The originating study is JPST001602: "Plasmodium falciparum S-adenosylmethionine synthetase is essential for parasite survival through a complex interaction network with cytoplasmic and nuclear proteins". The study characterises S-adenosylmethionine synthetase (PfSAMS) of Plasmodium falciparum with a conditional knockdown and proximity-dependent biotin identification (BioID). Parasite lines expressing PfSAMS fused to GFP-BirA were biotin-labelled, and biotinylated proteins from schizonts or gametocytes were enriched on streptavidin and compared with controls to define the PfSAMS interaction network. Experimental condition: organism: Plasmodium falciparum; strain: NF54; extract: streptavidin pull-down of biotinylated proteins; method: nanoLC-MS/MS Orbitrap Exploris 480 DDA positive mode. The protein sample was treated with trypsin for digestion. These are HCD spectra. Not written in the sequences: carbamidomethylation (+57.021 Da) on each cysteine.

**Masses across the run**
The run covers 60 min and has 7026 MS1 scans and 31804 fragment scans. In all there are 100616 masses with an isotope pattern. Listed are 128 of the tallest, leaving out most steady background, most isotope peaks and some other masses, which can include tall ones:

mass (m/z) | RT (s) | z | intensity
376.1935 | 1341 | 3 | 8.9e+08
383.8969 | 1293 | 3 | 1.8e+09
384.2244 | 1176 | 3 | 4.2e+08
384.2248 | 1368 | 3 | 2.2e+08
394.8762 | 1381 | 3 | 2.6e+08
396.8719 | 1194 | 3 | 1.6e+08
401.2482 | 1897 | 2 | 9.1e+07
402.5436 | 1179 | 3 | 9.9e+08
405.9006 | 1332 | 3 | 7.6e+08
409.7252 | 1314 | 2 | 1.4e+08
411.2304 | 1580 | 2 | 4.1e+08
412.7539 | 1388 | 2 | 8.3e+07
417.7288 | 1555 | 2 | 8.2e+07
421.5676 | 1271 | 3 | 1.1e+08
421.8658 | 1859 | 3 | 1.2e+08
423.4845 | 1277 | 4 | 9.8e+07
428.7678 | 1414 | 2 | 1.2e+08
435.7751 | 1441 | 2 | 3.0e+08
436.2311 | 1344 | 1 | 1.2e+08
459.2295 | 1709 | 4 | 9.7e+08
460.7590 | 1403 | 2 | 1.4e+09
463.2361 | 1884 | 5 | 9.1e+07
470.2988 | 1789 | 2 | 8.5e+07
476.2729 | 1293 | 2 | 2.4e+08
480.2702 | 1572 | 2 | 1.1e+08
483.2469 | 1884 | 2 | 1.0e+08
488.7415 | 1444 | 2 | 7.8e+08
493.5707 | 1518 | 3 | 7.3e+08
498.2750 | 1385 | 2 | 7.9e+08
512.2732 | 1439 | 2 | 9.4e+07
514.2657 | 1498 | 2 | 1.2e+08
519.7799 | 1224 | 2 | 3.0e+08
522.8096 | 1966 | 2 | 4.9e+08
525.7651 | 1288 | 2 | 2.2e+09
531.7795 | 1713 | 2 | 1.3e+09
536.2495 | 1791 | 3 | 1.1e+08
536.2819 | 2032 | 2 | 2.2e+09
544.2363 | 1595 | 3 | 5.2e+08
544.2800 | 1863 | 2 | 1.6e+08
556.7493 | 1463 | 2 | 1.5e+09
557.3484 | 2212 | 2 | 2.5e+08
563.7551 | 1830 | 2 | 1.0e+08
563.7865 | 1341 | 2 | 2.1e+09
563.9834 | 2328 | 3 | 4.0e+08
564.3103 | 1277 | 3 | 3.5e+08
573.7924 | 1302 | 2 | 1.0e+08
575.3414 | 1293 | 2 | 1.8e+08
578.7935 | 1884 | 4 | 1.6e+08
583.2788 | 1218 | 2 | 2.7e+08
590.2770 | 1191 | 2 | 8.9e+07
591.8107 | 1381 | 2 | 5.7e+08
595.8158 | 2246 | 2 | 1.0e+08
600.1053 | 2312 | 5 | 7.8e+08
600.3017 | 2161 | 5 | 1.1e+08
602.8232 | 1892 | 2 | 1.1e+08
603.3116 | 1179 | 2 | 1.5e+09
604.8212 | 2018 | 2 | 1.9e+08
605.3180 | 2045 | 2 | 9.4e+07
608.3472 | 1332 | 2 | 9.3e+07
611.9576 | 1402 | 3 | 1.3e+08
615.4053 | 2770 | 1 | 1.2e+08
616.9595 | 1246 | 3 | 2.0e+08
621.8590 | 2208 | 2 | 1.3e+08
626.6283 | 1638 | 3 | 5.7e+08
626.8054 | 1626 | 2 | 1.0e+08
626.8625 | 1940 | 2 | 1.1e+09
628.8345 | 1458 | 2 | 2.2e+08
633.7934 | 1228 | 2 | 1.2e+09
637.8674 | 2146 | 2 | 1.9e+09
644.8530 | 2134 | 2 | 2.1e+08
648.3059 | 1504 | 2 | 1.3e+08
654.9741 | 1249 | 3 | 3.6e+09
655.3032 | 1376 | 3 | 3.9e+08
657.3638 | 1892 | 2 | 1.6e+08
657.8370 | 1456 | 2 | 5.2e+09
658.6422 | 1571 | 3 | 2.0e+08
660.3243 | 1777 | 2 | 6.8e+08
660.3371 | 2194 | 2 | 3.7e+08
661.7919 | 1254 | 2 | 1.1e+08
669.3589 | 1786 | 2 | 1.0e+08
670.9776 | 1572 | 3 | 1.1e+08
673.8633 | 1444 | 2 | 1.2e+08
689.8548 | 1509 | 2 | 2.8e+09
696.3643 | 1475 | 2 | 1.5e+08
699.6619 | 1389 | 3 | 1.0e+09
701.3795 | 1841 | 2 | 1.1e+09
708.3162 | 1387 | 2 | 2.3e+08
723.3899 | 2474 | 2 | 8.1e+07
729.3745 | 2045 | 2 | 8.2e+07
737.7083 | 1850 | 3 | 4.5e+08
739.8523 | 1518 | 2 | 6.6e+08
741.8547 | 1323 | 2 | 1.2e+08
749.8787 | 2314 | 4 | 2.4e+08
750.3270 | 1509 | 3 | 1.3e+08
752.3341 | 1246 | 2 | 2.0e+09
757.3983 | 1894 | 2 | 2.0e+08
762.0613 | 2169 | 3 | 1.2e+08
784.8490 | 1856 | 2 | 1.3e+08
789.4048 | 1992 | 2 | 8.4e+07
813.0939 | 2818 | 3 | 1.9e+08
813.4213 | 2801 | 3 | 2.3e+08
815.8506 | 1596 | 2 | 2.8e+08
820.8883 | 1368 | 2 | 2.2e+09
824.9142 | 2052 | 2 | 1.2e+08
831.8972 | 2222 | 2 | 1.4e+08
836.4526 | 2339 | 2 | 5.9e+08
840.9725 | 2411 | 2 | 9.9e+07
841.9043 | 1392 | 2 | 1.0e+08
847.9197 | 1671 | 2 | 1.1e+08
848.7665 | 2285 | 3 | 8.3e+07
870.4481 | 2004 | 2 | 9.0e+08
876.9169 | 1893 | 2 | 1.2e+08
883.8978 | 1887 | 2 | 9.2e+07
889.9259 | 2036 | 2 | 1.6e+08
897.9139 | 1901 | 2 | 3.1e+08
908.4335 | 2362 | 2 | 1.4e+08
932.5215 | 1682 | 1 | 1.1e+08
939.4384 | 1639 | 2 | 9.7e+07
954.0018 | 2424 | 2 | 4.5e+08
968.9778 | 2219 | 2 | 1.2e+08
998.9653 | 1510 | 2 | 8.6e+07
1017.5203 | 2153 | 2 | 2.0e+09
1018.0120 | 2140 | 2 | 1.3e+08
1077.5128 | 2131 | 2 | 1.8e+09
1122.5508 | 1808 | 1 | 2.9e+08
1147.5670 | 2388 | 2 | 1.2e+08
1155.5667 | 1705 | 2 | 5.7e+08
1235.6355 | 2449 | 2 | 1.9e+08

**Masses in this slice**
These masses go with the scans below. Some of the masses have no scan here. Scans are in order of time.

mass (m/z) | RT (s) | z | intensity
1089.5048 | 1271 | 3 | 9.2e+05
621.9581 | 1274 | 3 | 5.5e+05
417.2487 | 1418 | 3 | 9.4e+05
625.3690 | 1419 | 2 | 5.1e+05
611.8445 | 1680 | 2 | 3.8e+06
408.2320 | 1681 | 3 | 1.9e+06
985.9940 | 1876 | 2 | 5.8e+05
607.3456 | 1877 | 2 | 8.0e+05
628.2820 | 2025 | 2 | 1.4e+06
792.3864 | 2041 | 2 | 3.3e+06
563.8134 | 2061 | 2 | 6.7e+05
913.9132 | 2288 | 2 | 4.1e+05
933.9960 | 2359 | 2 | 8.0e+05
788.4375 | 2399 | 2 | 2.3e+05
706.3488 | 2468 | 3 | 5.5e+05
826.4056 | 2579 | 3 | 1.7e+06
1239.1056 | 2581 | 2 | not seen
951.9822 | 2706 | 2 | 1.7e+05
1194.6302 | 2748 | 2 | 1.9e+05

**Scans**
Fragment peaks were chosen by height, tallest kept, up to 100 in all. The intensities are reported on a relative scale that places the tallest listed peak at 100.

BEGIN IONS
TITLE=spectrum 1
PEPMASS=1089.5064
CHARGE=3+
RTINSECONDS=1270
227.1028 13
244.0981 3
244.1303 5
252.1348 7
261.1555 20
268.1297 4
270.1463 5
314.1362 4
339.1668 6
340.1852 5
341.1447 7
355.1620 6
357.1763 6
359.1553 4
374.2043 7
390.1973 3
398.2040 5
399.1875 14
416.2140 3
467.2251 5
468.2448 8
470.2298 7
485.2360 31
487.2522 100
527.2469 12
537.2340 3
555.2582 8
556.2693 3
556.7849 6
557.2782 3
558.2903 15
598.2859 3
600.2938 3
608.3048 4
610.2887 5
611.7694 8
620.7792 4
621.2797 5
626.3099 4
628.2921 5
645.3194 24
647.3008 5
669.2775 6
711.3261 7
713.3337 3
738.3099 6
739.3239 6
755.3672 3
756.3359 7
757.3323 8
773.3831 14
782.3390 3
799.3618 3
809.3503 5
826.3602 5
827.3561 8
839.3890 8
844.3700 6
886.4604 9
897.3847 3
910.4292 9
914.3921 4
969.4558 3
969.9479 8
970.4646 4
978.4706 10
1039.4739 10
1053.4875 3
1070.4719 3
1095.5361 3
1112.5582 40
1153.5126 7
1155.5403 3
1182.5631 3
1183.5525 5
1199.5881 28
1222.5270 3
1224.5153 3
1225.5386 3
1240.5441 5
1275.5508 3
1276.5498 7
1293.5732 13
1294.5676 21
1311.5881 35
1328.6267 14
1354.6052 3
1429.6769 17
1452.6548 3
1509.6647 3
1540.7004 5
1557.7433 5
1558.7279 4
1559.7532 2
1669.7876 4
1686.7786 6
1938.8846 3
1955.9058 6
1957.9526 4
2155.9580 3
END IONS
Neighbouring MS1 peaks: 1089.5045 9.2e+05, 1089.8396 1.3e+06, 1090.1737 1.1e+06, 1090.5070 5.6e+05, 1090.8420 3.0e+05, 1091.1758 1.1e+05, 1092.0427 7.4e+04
Fragment ions:
y2 261.1555
y3 390.1973
y4 487.2522
y4^2 244.1303
y5 558.2903
y6 645.3194
y7 773.3831
y8 886.4604
y10 1112.5582
y10^2 556.7849
y11 1199.5881
y11^2 600.2938
y12 1328.6267
y13 1429.6769
y14 1557.7433
y15 1686.7786
y18 1955.9058
y18^2 978.4706
b4 357.1763
b5 485.2360
b7 711.3261
b8 839.3890
b9 910.4292
b10 1039.4739
b11 1153.5126
b12 1240.5441
b13 1311.5881
b15 1509.6647
b19 1938.8846
y4-NH3 470.2298
y6-NH3 628.2921
y7-H2O 755.3672
y10-NH3 1095.5361
y11-NH3 1182.5631
y14-NH3 1540.7004
y18-H2O^2 969.4558
y18-NH3^2 969.9479
b3-H2O 268.1297
b4-H2O 339.1668
b5-H2O 467.2251
b12-H2O 1222.5270
b13-H2O 1293.5732
b13-NH3 1294.5676
int PE 227.1028
int PTA-H2O 252.1348
int PTA 270.1463
int ESP 314.1362
int PEL 340.1852
int PEN 341.1447
int QPE 355.1620
int EQT 359.1553
int PTAQ 398.2040
int PTAE 399.1875
int PELQ 468.2448
int PTAEQ 527.2469
int PELQSA 626.3099
Assignment: SPTAQPEQAENSAPTAEQTESPELQSAPENK [99%]

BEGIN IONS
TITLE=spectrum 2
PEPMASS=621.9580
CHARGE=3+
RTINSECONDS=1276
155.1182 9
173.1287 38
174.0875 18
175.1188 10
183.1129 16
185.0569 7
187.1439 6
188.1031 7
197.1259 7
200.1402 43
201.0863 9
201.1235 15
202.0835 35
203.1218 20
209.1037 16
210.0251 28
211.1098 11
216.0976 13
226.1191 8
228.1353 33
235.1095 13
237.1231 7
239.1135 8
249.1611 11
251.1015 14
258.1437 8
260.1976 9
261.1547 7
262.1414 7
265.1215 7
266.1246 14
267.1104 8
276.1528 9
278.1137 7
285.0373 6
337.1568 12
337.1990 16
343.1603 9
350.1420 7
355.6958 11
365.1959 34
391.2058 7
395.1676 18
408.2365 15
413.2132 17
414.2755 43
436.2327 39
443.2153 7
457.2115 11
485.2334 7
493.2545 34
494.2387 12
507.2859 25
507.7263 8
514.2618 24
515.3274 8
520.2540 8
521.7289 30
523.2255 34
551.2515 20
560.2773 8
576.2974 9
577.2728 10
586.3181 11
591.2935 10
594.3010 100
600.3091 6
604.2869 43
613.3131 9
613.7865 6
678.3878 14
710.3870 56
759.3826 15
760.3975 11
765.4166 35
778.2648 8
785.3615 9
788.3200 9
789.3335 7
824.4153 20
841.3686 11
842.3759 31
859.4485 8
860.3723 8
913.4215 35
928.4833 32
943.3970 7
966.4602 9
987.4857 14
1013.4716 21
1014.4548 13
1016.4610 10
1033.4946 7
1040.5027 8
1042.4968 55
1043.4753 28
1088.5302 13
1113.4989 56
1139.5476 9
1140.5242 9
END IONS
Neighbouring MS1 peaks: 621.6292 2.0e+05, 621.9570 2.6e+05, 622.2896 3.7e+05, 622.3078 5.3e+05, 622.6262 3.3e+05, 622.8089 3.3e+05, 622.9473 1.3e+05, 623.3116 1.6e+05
Fragment ions:
y2 276.1528
y3 413.2132
y4 514.2618
y6 710.3870
y6^2 355.6958
y7 824.4153
y8 987.4857
y8^2 494.2387
y9 1088.5302
b2 228.1353
y2-H2O 258.1437
y8-H2O^2 485.2334
b2-NH3 211.1098
a2 200.1402
Assignment: INTNDSMTYNPVTHEK [99%]

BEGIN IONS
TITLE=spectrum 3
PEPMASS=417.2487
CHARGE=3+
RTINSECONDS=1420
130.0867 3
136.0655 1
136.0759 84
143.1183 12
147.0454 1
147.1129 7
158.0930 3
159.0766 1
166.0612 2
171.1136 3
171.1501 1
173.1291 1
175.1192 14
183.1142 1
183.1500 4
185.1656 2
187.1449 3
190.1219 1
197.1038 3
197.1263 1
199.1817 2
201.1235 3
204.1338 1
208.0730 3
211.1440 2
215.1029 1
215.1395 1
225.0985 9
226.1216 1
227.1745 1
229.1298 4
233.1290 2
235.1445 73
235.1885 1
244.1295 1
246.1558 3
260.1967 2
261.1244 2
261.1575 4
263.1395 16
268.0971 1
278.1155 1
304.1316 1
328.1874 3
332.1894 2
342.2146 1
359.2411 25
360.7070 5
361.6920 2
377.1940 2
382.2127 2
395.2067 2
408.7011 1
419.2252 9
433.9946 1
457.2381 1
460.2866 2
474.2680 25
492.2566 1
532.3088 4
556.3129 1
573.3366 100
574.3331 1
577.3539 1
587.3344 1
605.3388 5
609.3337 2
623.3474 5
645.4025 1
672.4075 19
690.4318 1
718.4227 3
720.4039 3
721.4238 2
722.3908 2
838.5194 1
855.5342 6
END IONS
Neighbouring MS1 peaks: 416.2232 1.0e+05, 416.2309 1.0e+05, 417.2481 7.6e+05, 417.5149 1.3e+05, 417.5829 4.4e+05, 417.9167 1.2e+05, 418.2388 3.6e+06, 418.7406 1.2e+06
Fragment ions:
y1 147.1129
y2 261.1575
y3 332.1894
y4 419.2252
y5 532.3088
y6 645.4025
y8 855.5342
b2 171.1136
b4 395.2067
b5 492.2566
b6 605.3388
b7 718.4227
y1-NH3 130.0867
y2-NH3 244.1295
y8-NH3 838.5194
b4-H2O 377.1940
b6-H2O 587.3344
a2 143.1183
a7 690.4318
Assignment: GLSHPILISANK [90%]
Likely interfering peptide: YVVDIAR (2+), giving y1 175.1192, y2 246.1558, b2 263.1395, y3 359.2411, y4 474.2680, y5 573.3366, y6 672.4075

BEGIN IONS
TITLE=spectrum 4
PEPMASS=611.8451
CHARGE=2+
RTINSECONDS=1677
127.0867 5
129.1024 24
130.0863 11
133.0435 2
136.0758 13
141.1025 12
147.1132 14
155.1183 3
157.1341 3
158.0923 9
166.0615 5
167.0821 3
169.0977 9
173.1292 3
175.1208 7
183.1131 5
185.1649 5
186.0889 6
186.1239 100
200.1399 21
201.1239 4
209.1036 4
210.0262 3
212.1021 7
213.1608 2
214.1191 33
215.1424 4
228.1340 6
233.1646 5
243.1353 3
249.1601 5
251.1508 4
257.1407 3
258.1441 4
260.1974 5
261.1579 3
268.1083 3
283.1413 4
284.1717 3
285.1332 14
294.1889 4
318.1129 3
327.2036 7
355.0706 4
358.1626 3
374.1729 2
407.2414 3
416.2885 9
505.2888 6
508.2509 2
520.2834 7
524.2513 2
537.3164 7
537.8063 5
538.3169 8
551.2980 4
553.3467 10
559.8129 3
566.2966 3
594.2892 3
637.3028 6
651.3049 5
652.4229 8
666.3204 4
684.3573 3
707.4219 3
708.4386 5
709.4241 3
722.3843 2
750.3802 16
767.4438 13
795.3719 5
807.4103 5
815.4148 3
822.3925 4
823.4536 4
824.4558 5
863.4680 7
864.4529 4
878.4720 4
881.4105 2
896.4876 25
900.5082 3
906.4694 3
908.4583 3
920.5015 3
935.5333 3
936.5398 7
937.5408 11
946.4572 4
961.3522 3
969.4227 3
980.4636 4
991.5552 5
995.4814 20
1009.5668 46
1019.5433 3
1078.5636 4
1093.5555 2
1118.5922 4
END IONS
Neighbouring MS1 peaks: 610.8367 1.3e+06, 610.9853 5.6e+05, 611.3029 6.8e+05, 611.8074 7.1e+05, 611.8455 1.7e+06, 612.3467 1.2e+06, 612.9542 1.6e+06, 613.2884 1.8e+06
Fragment ions:
y1 147.1132
y2 260.1974
y4 416.2885
y5 553.3467
y7 767.4438
y8 896.4876
y9 1009.5668
y9^2 505.2888
b2 214.1191
b3 327.2036
y1-H2O 129.1024
y1-NH3 130.0863
y8-H2O 878.4720
y9-H2O 991.5552
b9-NH3 946.4572
a2 186.1239
int VL-CO 185.1649
int VL 213.1608
int LE 243.1353
int LED 358.1626
int HGVL 407.2414
Assignment: NVLEDVHGVLK [99%]

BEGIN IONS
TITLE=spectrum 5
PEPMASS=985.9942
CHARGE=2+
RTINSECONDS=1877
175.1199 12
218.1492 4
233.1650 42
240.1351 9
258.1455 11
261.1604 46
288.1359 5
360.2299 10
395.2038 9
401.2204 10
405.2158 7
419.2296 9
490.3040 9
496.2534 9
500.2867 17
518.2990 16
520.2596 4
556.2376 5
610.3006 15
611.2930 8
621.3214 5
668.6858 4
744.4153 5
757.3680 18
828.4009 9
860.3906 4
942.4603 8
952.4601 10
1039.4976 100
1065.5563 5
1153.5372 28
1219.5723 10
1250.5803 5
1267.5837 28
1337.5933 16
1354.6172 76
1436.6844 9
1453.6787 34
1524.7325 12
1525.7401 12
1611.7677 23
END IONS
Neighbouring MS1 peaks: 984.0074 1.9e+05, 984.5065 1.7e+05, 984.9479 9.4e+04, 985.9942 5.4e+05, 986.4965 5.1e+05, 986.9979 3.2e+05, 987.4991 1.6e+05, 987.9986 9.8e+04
Fragment ions:
y1 175.1199
y3 395.2038
y4 496.2534
y5 610.3006
y6 757.3680
y7 828.4009
y8 942.4603
y9 1039.4976
y9^2 520.2596
y10 1153.5372
y11 1267.5837
y12 1354.6172
y13 1453.6787
y14 1524.7325
y15 1611.7677
b2 261.1604
b3 360.2299
b5 518.2990
y12-NH3 1337.5933
b5-H2O 500.2867
a2 233.1650
a5 490.3040
int VSA-H2O 240.1351
int VSA 258.1455
y14 M+1 1525.7401
Assignment: FLVSAVSNNPNAFNTGYR [99%]

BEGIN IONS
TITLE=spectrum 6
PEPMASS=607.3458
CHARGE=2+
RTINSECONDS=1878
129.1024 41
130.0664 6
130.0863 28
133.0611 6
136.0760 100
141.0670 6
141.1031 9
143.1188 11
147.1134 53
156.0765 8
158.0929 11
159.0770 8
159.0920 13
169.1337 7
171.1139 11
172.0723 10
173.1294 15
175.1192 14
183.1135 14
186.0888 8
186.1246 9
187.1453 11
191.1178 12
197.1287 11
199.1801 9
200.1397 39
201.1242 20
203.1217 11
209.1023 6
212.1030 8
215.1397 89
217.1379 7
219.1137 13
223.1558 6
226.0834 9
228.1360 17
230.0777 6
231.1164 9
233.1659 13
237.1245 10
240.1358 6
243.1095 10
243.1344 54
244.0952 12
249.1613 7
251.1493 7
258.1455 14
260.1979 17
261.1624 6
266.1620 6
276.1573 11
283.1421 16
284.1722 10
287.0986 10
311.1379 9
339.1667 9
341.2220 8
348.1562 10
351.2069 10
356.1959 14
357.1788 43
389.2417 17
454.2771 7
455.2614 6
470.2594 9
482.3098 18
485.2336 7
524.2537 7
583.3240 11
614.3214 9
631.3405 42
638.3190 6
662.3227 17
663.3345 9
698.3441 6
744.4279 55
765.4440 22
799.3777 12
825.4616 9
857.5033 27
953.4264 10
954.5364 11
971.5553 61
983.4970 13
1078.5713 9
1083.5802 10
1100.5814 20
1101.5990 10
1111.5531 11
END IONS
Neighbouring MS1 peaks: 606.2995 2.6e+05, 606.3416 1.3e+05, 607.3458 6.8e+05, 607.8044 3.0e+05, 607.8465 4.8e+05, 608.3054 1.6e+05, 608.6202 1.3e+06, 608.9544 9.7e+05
Fragment ions:
y1 147.1134
y2 276.1573
y3 389.2417
y5 631.3405
y6 744.4279
y7 857.5033
y8 971.5553
y9 1100.5814
b2 243.1344
b3 357.1788
b4 470.2594
b7 825.4616
y1-H2O 129.1024
y1-NH3 130.0863
y2-H2O 258.1455
y5-NH3 614.3214
y8-NH3 954.5364
y9-NH3 1083.5802
b3-H2O 339.1667
a2 215.1397
int NLL 341.2220
int LNQ 356.1959
int NLLN 455.2614
int NQIE 485.2336
Assignment: LENLLNQIEK [99%]

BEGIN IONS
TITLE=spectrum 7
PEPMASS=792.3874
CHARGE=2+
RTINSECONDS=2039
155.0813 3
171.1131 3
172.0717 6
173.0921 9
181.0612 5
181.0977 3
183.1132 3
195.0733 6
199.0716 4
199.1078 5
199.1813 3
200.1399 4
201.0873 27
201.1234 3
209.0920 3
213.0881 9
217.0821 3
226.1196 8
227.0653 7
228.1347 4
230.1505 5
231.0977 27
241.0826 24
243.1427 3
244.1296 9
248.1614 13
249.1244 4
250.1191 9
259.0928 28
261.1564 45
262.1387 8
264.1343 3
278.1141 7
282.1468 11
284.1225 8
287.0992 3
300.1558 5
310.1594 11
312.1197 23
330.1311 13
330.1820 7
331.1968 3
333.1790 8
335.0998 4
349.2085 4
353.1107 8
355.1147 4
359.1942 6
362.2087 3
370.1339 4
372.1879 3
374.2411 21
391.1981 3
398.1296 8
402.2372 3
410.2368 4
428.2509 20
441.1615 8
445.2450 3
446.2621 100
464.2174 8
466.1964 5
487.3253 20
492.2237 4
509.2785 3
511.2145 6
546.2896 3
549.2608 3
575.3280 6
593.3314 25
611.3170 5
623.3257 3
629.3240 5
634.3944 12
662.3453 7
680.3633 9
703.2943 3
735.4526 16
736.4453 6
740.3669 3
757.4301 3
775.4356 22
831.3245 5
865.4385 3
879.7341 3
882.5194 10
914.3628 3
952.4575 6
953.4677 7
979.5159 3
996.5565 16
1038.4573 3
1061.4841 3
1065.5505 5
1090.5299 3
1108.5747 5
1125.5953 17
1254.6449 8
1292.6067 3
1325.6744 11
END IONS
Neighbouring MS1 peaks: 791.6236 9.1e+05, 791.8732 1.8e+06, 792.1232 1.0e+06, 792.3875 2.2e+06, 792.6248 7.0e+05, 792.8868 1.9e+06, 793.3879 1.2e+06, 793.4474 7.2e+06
Fragment ions:
y2 261.1564
y3 374.2411
y4 487.3253
y5 634.3944
y7 882.5194
y8 996.5565
y9 1125.5953
y10 1254.6449
y11 1325.6744
b2 259.0928
b3 330.1311
y2-NH3 244.1296
y8-NH3 979.5159
y9-NH3 1108.5747
b2-H2O 241.0826
b3-H2O 312.1197
b4-H2O 441.1615
b7-H2O 831.3245
a2 231.0977
int TFL 362.2087
int FTFL 509.2785
Assignment: EEAEENFTFLINK [99%]

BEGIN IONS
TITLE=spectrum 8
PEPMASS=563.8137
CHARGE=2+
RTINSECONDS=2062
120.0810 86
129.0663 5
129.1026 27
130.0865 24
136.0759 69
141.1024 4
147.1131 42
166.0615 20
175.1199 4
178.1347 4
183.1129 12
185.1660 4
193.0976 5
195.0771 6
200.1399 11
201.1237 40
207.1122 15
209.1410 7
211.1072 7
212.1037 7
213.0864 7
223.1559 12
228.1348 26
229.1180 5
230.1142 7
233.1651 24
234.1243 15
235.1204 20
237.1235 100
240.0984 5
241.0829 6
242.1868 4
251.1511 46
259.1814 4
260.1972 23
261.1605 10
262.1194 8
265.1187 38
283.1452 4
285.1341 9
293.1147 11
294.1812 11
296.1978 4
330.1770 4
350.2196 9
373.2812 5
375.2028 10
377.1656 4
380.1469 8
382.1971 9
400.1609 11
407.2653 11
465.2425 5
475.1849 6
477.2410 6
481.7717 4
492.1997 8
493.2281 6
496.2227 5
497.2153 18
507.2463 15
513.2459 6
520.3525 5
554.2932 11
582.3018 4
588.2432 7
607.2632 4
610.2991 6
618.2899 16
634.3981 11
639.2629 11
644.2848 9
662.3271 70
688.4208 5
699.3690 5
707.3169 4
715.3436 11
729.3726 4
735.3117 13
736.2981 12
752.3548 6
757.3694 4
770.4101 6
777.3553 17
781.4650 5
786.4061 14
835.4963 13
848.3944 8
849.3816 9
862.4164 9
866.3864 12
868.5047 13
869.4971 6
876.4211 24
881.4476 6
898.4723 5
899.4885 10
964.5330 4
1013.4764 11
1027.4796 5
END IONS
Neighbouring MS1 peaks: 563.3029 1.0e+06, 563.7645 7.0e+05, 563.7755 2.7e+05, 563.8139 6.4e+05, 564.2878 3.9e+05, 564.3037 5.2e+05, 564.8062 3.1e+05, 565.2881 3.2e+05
Fragment ions:
y1 147.1131
y2 294.1812
y3 407.2653
y5 699.3690
y6 786.4061
y7 899.4885
b2 228.1348
y1-H2O 129.1026
y1-NH3 130.0865
b2-NH3 211.1072
a2 200.1399
int SYE 380.1469
int ISYE 493.2281
imm. F 120.0810
imm. Y 136.0759
Assignment: LNISYEIFK [99%]

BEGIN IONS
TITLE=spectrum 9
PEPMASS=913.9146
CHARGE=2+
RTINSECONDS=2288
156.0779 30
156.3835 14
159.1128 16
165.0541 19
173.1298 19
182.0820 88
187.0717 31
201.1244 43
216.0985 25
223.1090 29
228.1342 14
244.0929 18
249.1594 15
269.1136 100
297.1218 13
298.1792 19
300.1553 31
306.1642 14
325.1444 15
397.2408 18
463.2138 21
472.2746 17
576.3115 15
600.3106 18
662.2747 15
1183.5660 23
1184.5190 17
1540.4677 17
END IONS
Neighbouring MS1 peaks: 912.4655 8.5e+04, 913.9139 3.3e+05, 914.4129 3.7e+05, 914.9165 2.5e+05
Fragment ions:
y1 182.0820
y2 269.1136
b2 187.0717
b3 300.1553
b4 463.2138
b5 576.3115
int IS-CO 173.1298
int IS 201.1244
int NE-CO 216.0985
int LN 228.1342
int NE 244.0929
Assignment: GEIYLNDNEYSFISY [90%]

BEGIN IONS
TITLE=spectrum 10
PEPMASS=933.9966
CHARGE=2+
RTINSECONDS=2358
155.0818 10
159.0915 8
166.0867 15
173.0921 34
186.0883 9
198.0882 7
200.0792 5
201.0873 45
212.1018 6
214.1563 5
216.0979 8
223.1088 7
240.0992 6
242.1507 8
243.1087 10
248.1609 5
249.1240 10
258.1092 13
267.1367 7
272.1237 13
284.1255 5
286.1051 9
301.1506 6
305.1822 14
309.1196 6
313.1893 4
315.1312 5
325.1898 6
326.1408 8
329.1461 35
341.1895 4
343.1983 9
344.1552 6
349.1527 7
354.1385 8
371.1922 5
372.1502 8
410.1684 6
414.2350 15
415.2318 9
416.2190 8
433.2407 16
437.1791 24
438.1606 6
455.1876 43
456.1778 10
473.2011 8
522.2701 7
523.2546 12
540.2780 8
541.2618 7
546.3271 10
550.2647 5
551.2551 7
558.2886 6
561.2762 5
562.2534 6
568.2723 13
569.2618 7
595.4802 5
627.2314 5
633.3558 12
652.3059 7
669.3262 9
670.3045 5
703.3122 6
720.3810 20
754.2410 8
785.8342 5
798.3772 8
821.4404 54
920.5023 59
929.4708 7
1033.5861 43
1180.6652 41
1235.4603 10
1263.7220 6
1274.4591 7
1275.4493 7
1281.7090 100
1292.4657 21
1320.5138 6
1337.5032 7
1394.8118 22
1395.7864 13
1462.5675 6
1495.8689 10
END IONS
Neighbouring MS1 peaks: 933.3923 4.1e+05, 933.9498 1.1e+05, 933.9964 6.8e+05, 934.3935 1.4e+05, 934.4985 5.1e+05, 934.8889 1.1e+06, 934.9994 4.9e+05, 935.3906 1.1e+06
Fragment ions:
y2 248.1609
y3 305.1822
y4 433.2407
y5 546.3271
y6 633.3558
y7 720.3810
y8 821.4404
y9 920.5023
y10 1033.5861
y11 1180.6652
y12 1281.7090
y13 1394.8118
b3 258.1092
b4 372.1502
b5 473.2011
y4-H2O 415.2318
y4-NH3 416.2190
b3-H2O 240.0992
b4-H2O 354.1385
b5-H2O 455.1876
b5-NH3 456.1778
b6-H2O 568.2723
b6-NH3 569.2618
b7-H2O 669.3262
b7-NH3 670.3045
b9-H2O 929.4708
a4 344.1552
int AN 186.0883
int NT-H2O 198.0882
int LQ-CO 214.1563
int NT 216.0979
int LQ 242.1507
int GAN 243.1087
int TF 249.1240
Assignment: EGANTITFLVTSSLQGTK [99%]

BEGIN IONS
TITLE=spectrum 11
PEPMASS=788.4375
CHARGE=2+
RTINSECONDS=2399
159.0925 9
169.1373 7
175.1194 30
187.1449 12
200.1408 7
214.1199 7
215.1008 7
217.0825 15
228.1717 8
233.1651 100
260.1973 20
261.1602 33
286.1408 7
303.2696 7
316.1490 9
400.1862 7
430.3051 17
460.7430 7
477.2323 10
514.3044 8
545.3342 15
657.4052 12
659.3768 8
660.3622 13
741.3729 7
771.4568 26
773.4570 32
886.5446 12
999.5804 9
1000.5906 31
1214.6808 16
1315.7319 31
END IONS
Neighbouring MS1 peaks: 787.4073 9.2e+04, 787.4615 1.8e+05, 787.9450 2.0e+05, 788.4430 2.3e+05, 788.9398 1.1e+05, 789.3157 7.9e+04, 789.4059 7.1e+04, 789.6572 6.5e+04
Fragment ions:
y2 260.1973
y4 430.3051
y5 545.3342
y6 660.3622
y7 773.4570
y8 886.5446
y9 1000.5906
y11 1214.6808
y12 1315.7319
b2 261.1602
b4 477.2323
a2 233.1651
int VN 214.1199
int TD 217.0825
int N(+0.98)GI 286.1408
Assignment: FITDVNILDN(+0.98)GIIK [99%]

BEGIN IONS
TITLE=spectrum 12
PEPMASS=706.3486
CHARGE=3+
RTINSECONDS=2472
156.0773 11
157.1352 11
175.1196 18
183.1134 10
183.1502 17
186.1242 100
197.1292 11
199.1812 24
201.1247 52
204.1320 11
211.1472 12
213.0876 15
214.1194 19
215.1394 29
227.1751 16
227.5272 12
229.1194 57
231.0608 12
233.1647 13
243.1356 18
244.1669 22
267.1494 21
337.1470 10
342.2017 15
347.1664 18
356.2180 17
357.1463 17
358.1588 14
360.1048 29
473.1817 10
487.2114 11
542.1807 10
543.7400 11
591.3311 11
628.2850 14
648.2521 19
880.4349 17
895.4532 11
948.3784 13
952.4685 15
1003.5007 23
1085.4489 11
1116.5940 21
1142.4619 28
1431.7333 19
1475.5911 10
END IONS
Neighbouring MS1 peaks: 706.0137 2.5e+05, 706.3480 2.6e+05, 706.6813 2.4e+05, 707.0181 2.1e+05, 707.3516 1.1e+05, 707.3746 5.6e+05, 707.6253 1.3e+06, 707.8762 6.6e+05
Fragment ions:
y1 175.1196
y3 347.1664
y6 648.2521
y8 948.3784
y9 1085.4489
y10 1142.4619
y11^2 628.2850
b2 229.1194
b3 342.2017
a2 201.1247
int LLE 356.2180
Assignment: IDLLEIYLGHNWGEDGDR with an M+2 precursor [99%]

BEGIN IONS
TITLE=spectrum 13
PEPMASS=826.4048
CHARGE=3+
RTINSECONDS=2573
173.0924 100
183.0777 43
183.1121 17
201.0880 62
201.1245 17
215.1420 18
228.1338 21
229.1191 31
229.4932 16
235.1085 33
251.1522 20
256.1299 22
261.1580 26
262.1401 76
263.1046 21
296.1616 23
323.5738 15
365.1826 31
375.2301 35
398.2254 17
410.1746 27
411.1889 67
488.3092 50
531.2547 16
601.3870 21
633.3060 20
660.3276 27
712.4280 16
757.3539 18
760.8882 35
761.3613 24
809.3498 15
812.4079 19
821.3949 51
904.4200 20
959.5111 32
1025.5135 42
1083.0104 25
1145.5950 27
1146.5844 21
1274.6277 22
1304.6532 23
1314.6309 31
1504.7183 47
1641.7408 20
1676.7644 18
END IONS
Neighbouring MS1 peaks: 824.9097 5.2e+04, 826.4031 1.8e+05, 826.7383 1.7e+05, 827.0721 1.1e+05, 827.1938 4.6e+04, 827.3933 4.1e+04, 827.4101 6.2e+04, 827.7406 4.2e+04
Fragment ions:
y2 262.1401
y3 375.2301
y4 488.3092
y5 601.3870
y8 959.5111
y9 1145.5950
y10 1274.6277
y12 1504.7183
y13^2 821.3949
b2 201.0880
y6-NH3 712.4280
b2-H2O 183.0777
b3-H2O 296.1616
b4-H2O 411.1889
a2 173.0924
int LD-CO 201.1245
int LD 229.1191
int DF-CO 235.1085
int IH 251.1522
int DF 263.1046
int DFF 410.1746
Assignment: EALDFFIHTEEWDDQILLDK [99%]

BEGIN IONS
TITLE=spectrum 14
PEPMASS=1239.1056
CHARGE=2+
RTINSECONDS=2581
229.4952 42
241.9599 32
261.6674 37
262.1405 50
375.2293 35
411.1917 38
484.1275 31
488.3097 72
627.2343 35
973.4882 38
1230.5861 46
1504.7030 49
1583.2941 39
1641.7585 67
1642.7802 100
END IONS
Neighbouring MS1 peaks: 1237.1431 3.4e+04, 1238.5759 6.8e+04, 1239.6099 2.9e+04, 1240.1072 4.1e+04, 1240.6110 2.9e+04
Same neutral mass as scan 13, at another charge and at about the same time. Recurring here: scan 13's y2, y3, y4 and y12.
Fragment ions:
y2 262.1405
y3 375.2293
y4 488.3097
y12 1504.7030
y13 1641.7585
b8 973.4882
b4-H2O 411.1917
p-NH3^2 1230.5861
Assignment: EALDFFIHTEEWDDQILLDK [90%]

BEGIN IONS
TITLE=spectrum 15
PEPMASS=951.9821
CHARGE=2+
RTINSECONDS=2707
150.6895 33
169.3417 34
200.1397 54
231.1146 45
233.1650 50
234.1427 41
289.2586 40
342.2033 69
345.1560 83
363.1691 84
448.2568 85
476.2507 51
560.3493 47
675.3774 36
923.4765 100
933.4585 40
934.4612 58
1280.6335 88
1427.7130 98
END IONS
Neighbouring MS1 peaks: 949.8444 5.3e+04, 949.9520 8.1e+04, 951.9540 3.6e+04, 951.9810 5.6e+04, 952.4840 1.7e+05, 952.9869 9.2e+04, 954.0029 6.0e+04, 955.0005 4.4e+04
Fragment ions:
y2 234.1427
y5 560.3493
y6 675.3774
y8 923.4765
y11 1280.6335
y12 1427.7130
b3 363.1691
b4 476.2507
b2-H2O 231.1146
b3-H2O 345.1560
a4 448.2568
Assignment: FTNIFDEITFDNVLSK [90%]

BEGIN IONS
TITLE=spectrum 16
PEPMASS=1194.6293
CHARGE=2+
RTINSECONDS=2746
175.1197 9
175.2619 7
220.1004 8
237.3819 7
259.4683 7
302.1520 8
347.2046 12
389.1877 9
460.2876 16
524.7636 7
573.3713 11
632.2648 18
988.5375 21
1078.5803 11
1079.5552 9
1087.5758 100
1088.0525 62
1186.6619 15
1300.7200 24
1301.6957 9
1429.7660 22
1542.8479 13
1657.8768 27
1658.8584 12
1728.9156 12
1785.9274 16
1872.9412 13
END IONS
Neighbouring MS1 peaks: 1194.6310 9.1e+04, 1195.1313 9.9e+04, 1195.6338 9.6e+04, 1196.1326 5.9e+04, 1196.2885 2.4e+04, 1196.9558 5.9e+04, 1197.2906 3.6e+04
Fragment ions:
y1 175.1197
y3 347.2046
y4 460.2876
y5 573.3713
y9 988.5375
y11 1186.6619
y12 1300.7200
y13 1429.7660
y14 1542.8479
y15 1657.8768
y16 1728.9156
y17 1785.9274
y18 1872.9412
int PGF 302.1520
Assignment: LTPGFSGADLENVVNEATILATR [99%]

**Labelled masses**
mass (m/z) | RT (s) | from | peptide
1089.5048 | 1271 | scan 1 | SPTAQPEQAENSAPTAEQTESPELQSAPENK
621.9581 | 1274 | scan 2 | INTNDSMTYNPVTHEK
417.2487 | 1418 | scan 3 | GLSHPILISANK
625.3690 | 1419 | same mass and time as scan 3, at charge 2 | GLSHPILISANK
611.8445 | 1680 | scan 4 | NVLEDVHGVLK
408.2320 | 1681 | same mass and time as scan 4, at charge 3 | NVLEDVHGVLK
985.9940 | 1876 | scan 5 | FLVSAVSNNPNAFNTGYR
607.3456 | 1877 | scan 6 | LENLLNQIEK
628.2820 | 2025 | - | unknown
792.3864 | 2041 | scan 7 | EEAEENFTFLINK
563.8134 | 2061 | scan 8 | LNISYEIFK
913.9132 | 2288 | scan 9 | GEIYLNDNEYSFISY
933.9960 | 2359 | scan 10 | EGANTITFLVTSSLQGTK
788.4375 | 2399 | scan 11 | FITDVNILDN(+0.98)GIIK
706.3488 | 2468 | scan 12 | IDLLEIYLGHNWGEDGDR with an M+2 precursor
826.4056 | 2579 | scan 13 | EALDFFIHTEEWDDQILLDK
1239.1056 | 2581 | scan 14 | EALDFFIHTEEWDDQILLDK
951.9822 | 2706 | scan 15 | FTNIFDEITFDNVLSK
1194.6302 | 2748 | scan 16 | LTPGFSGADLENVVNEATILATR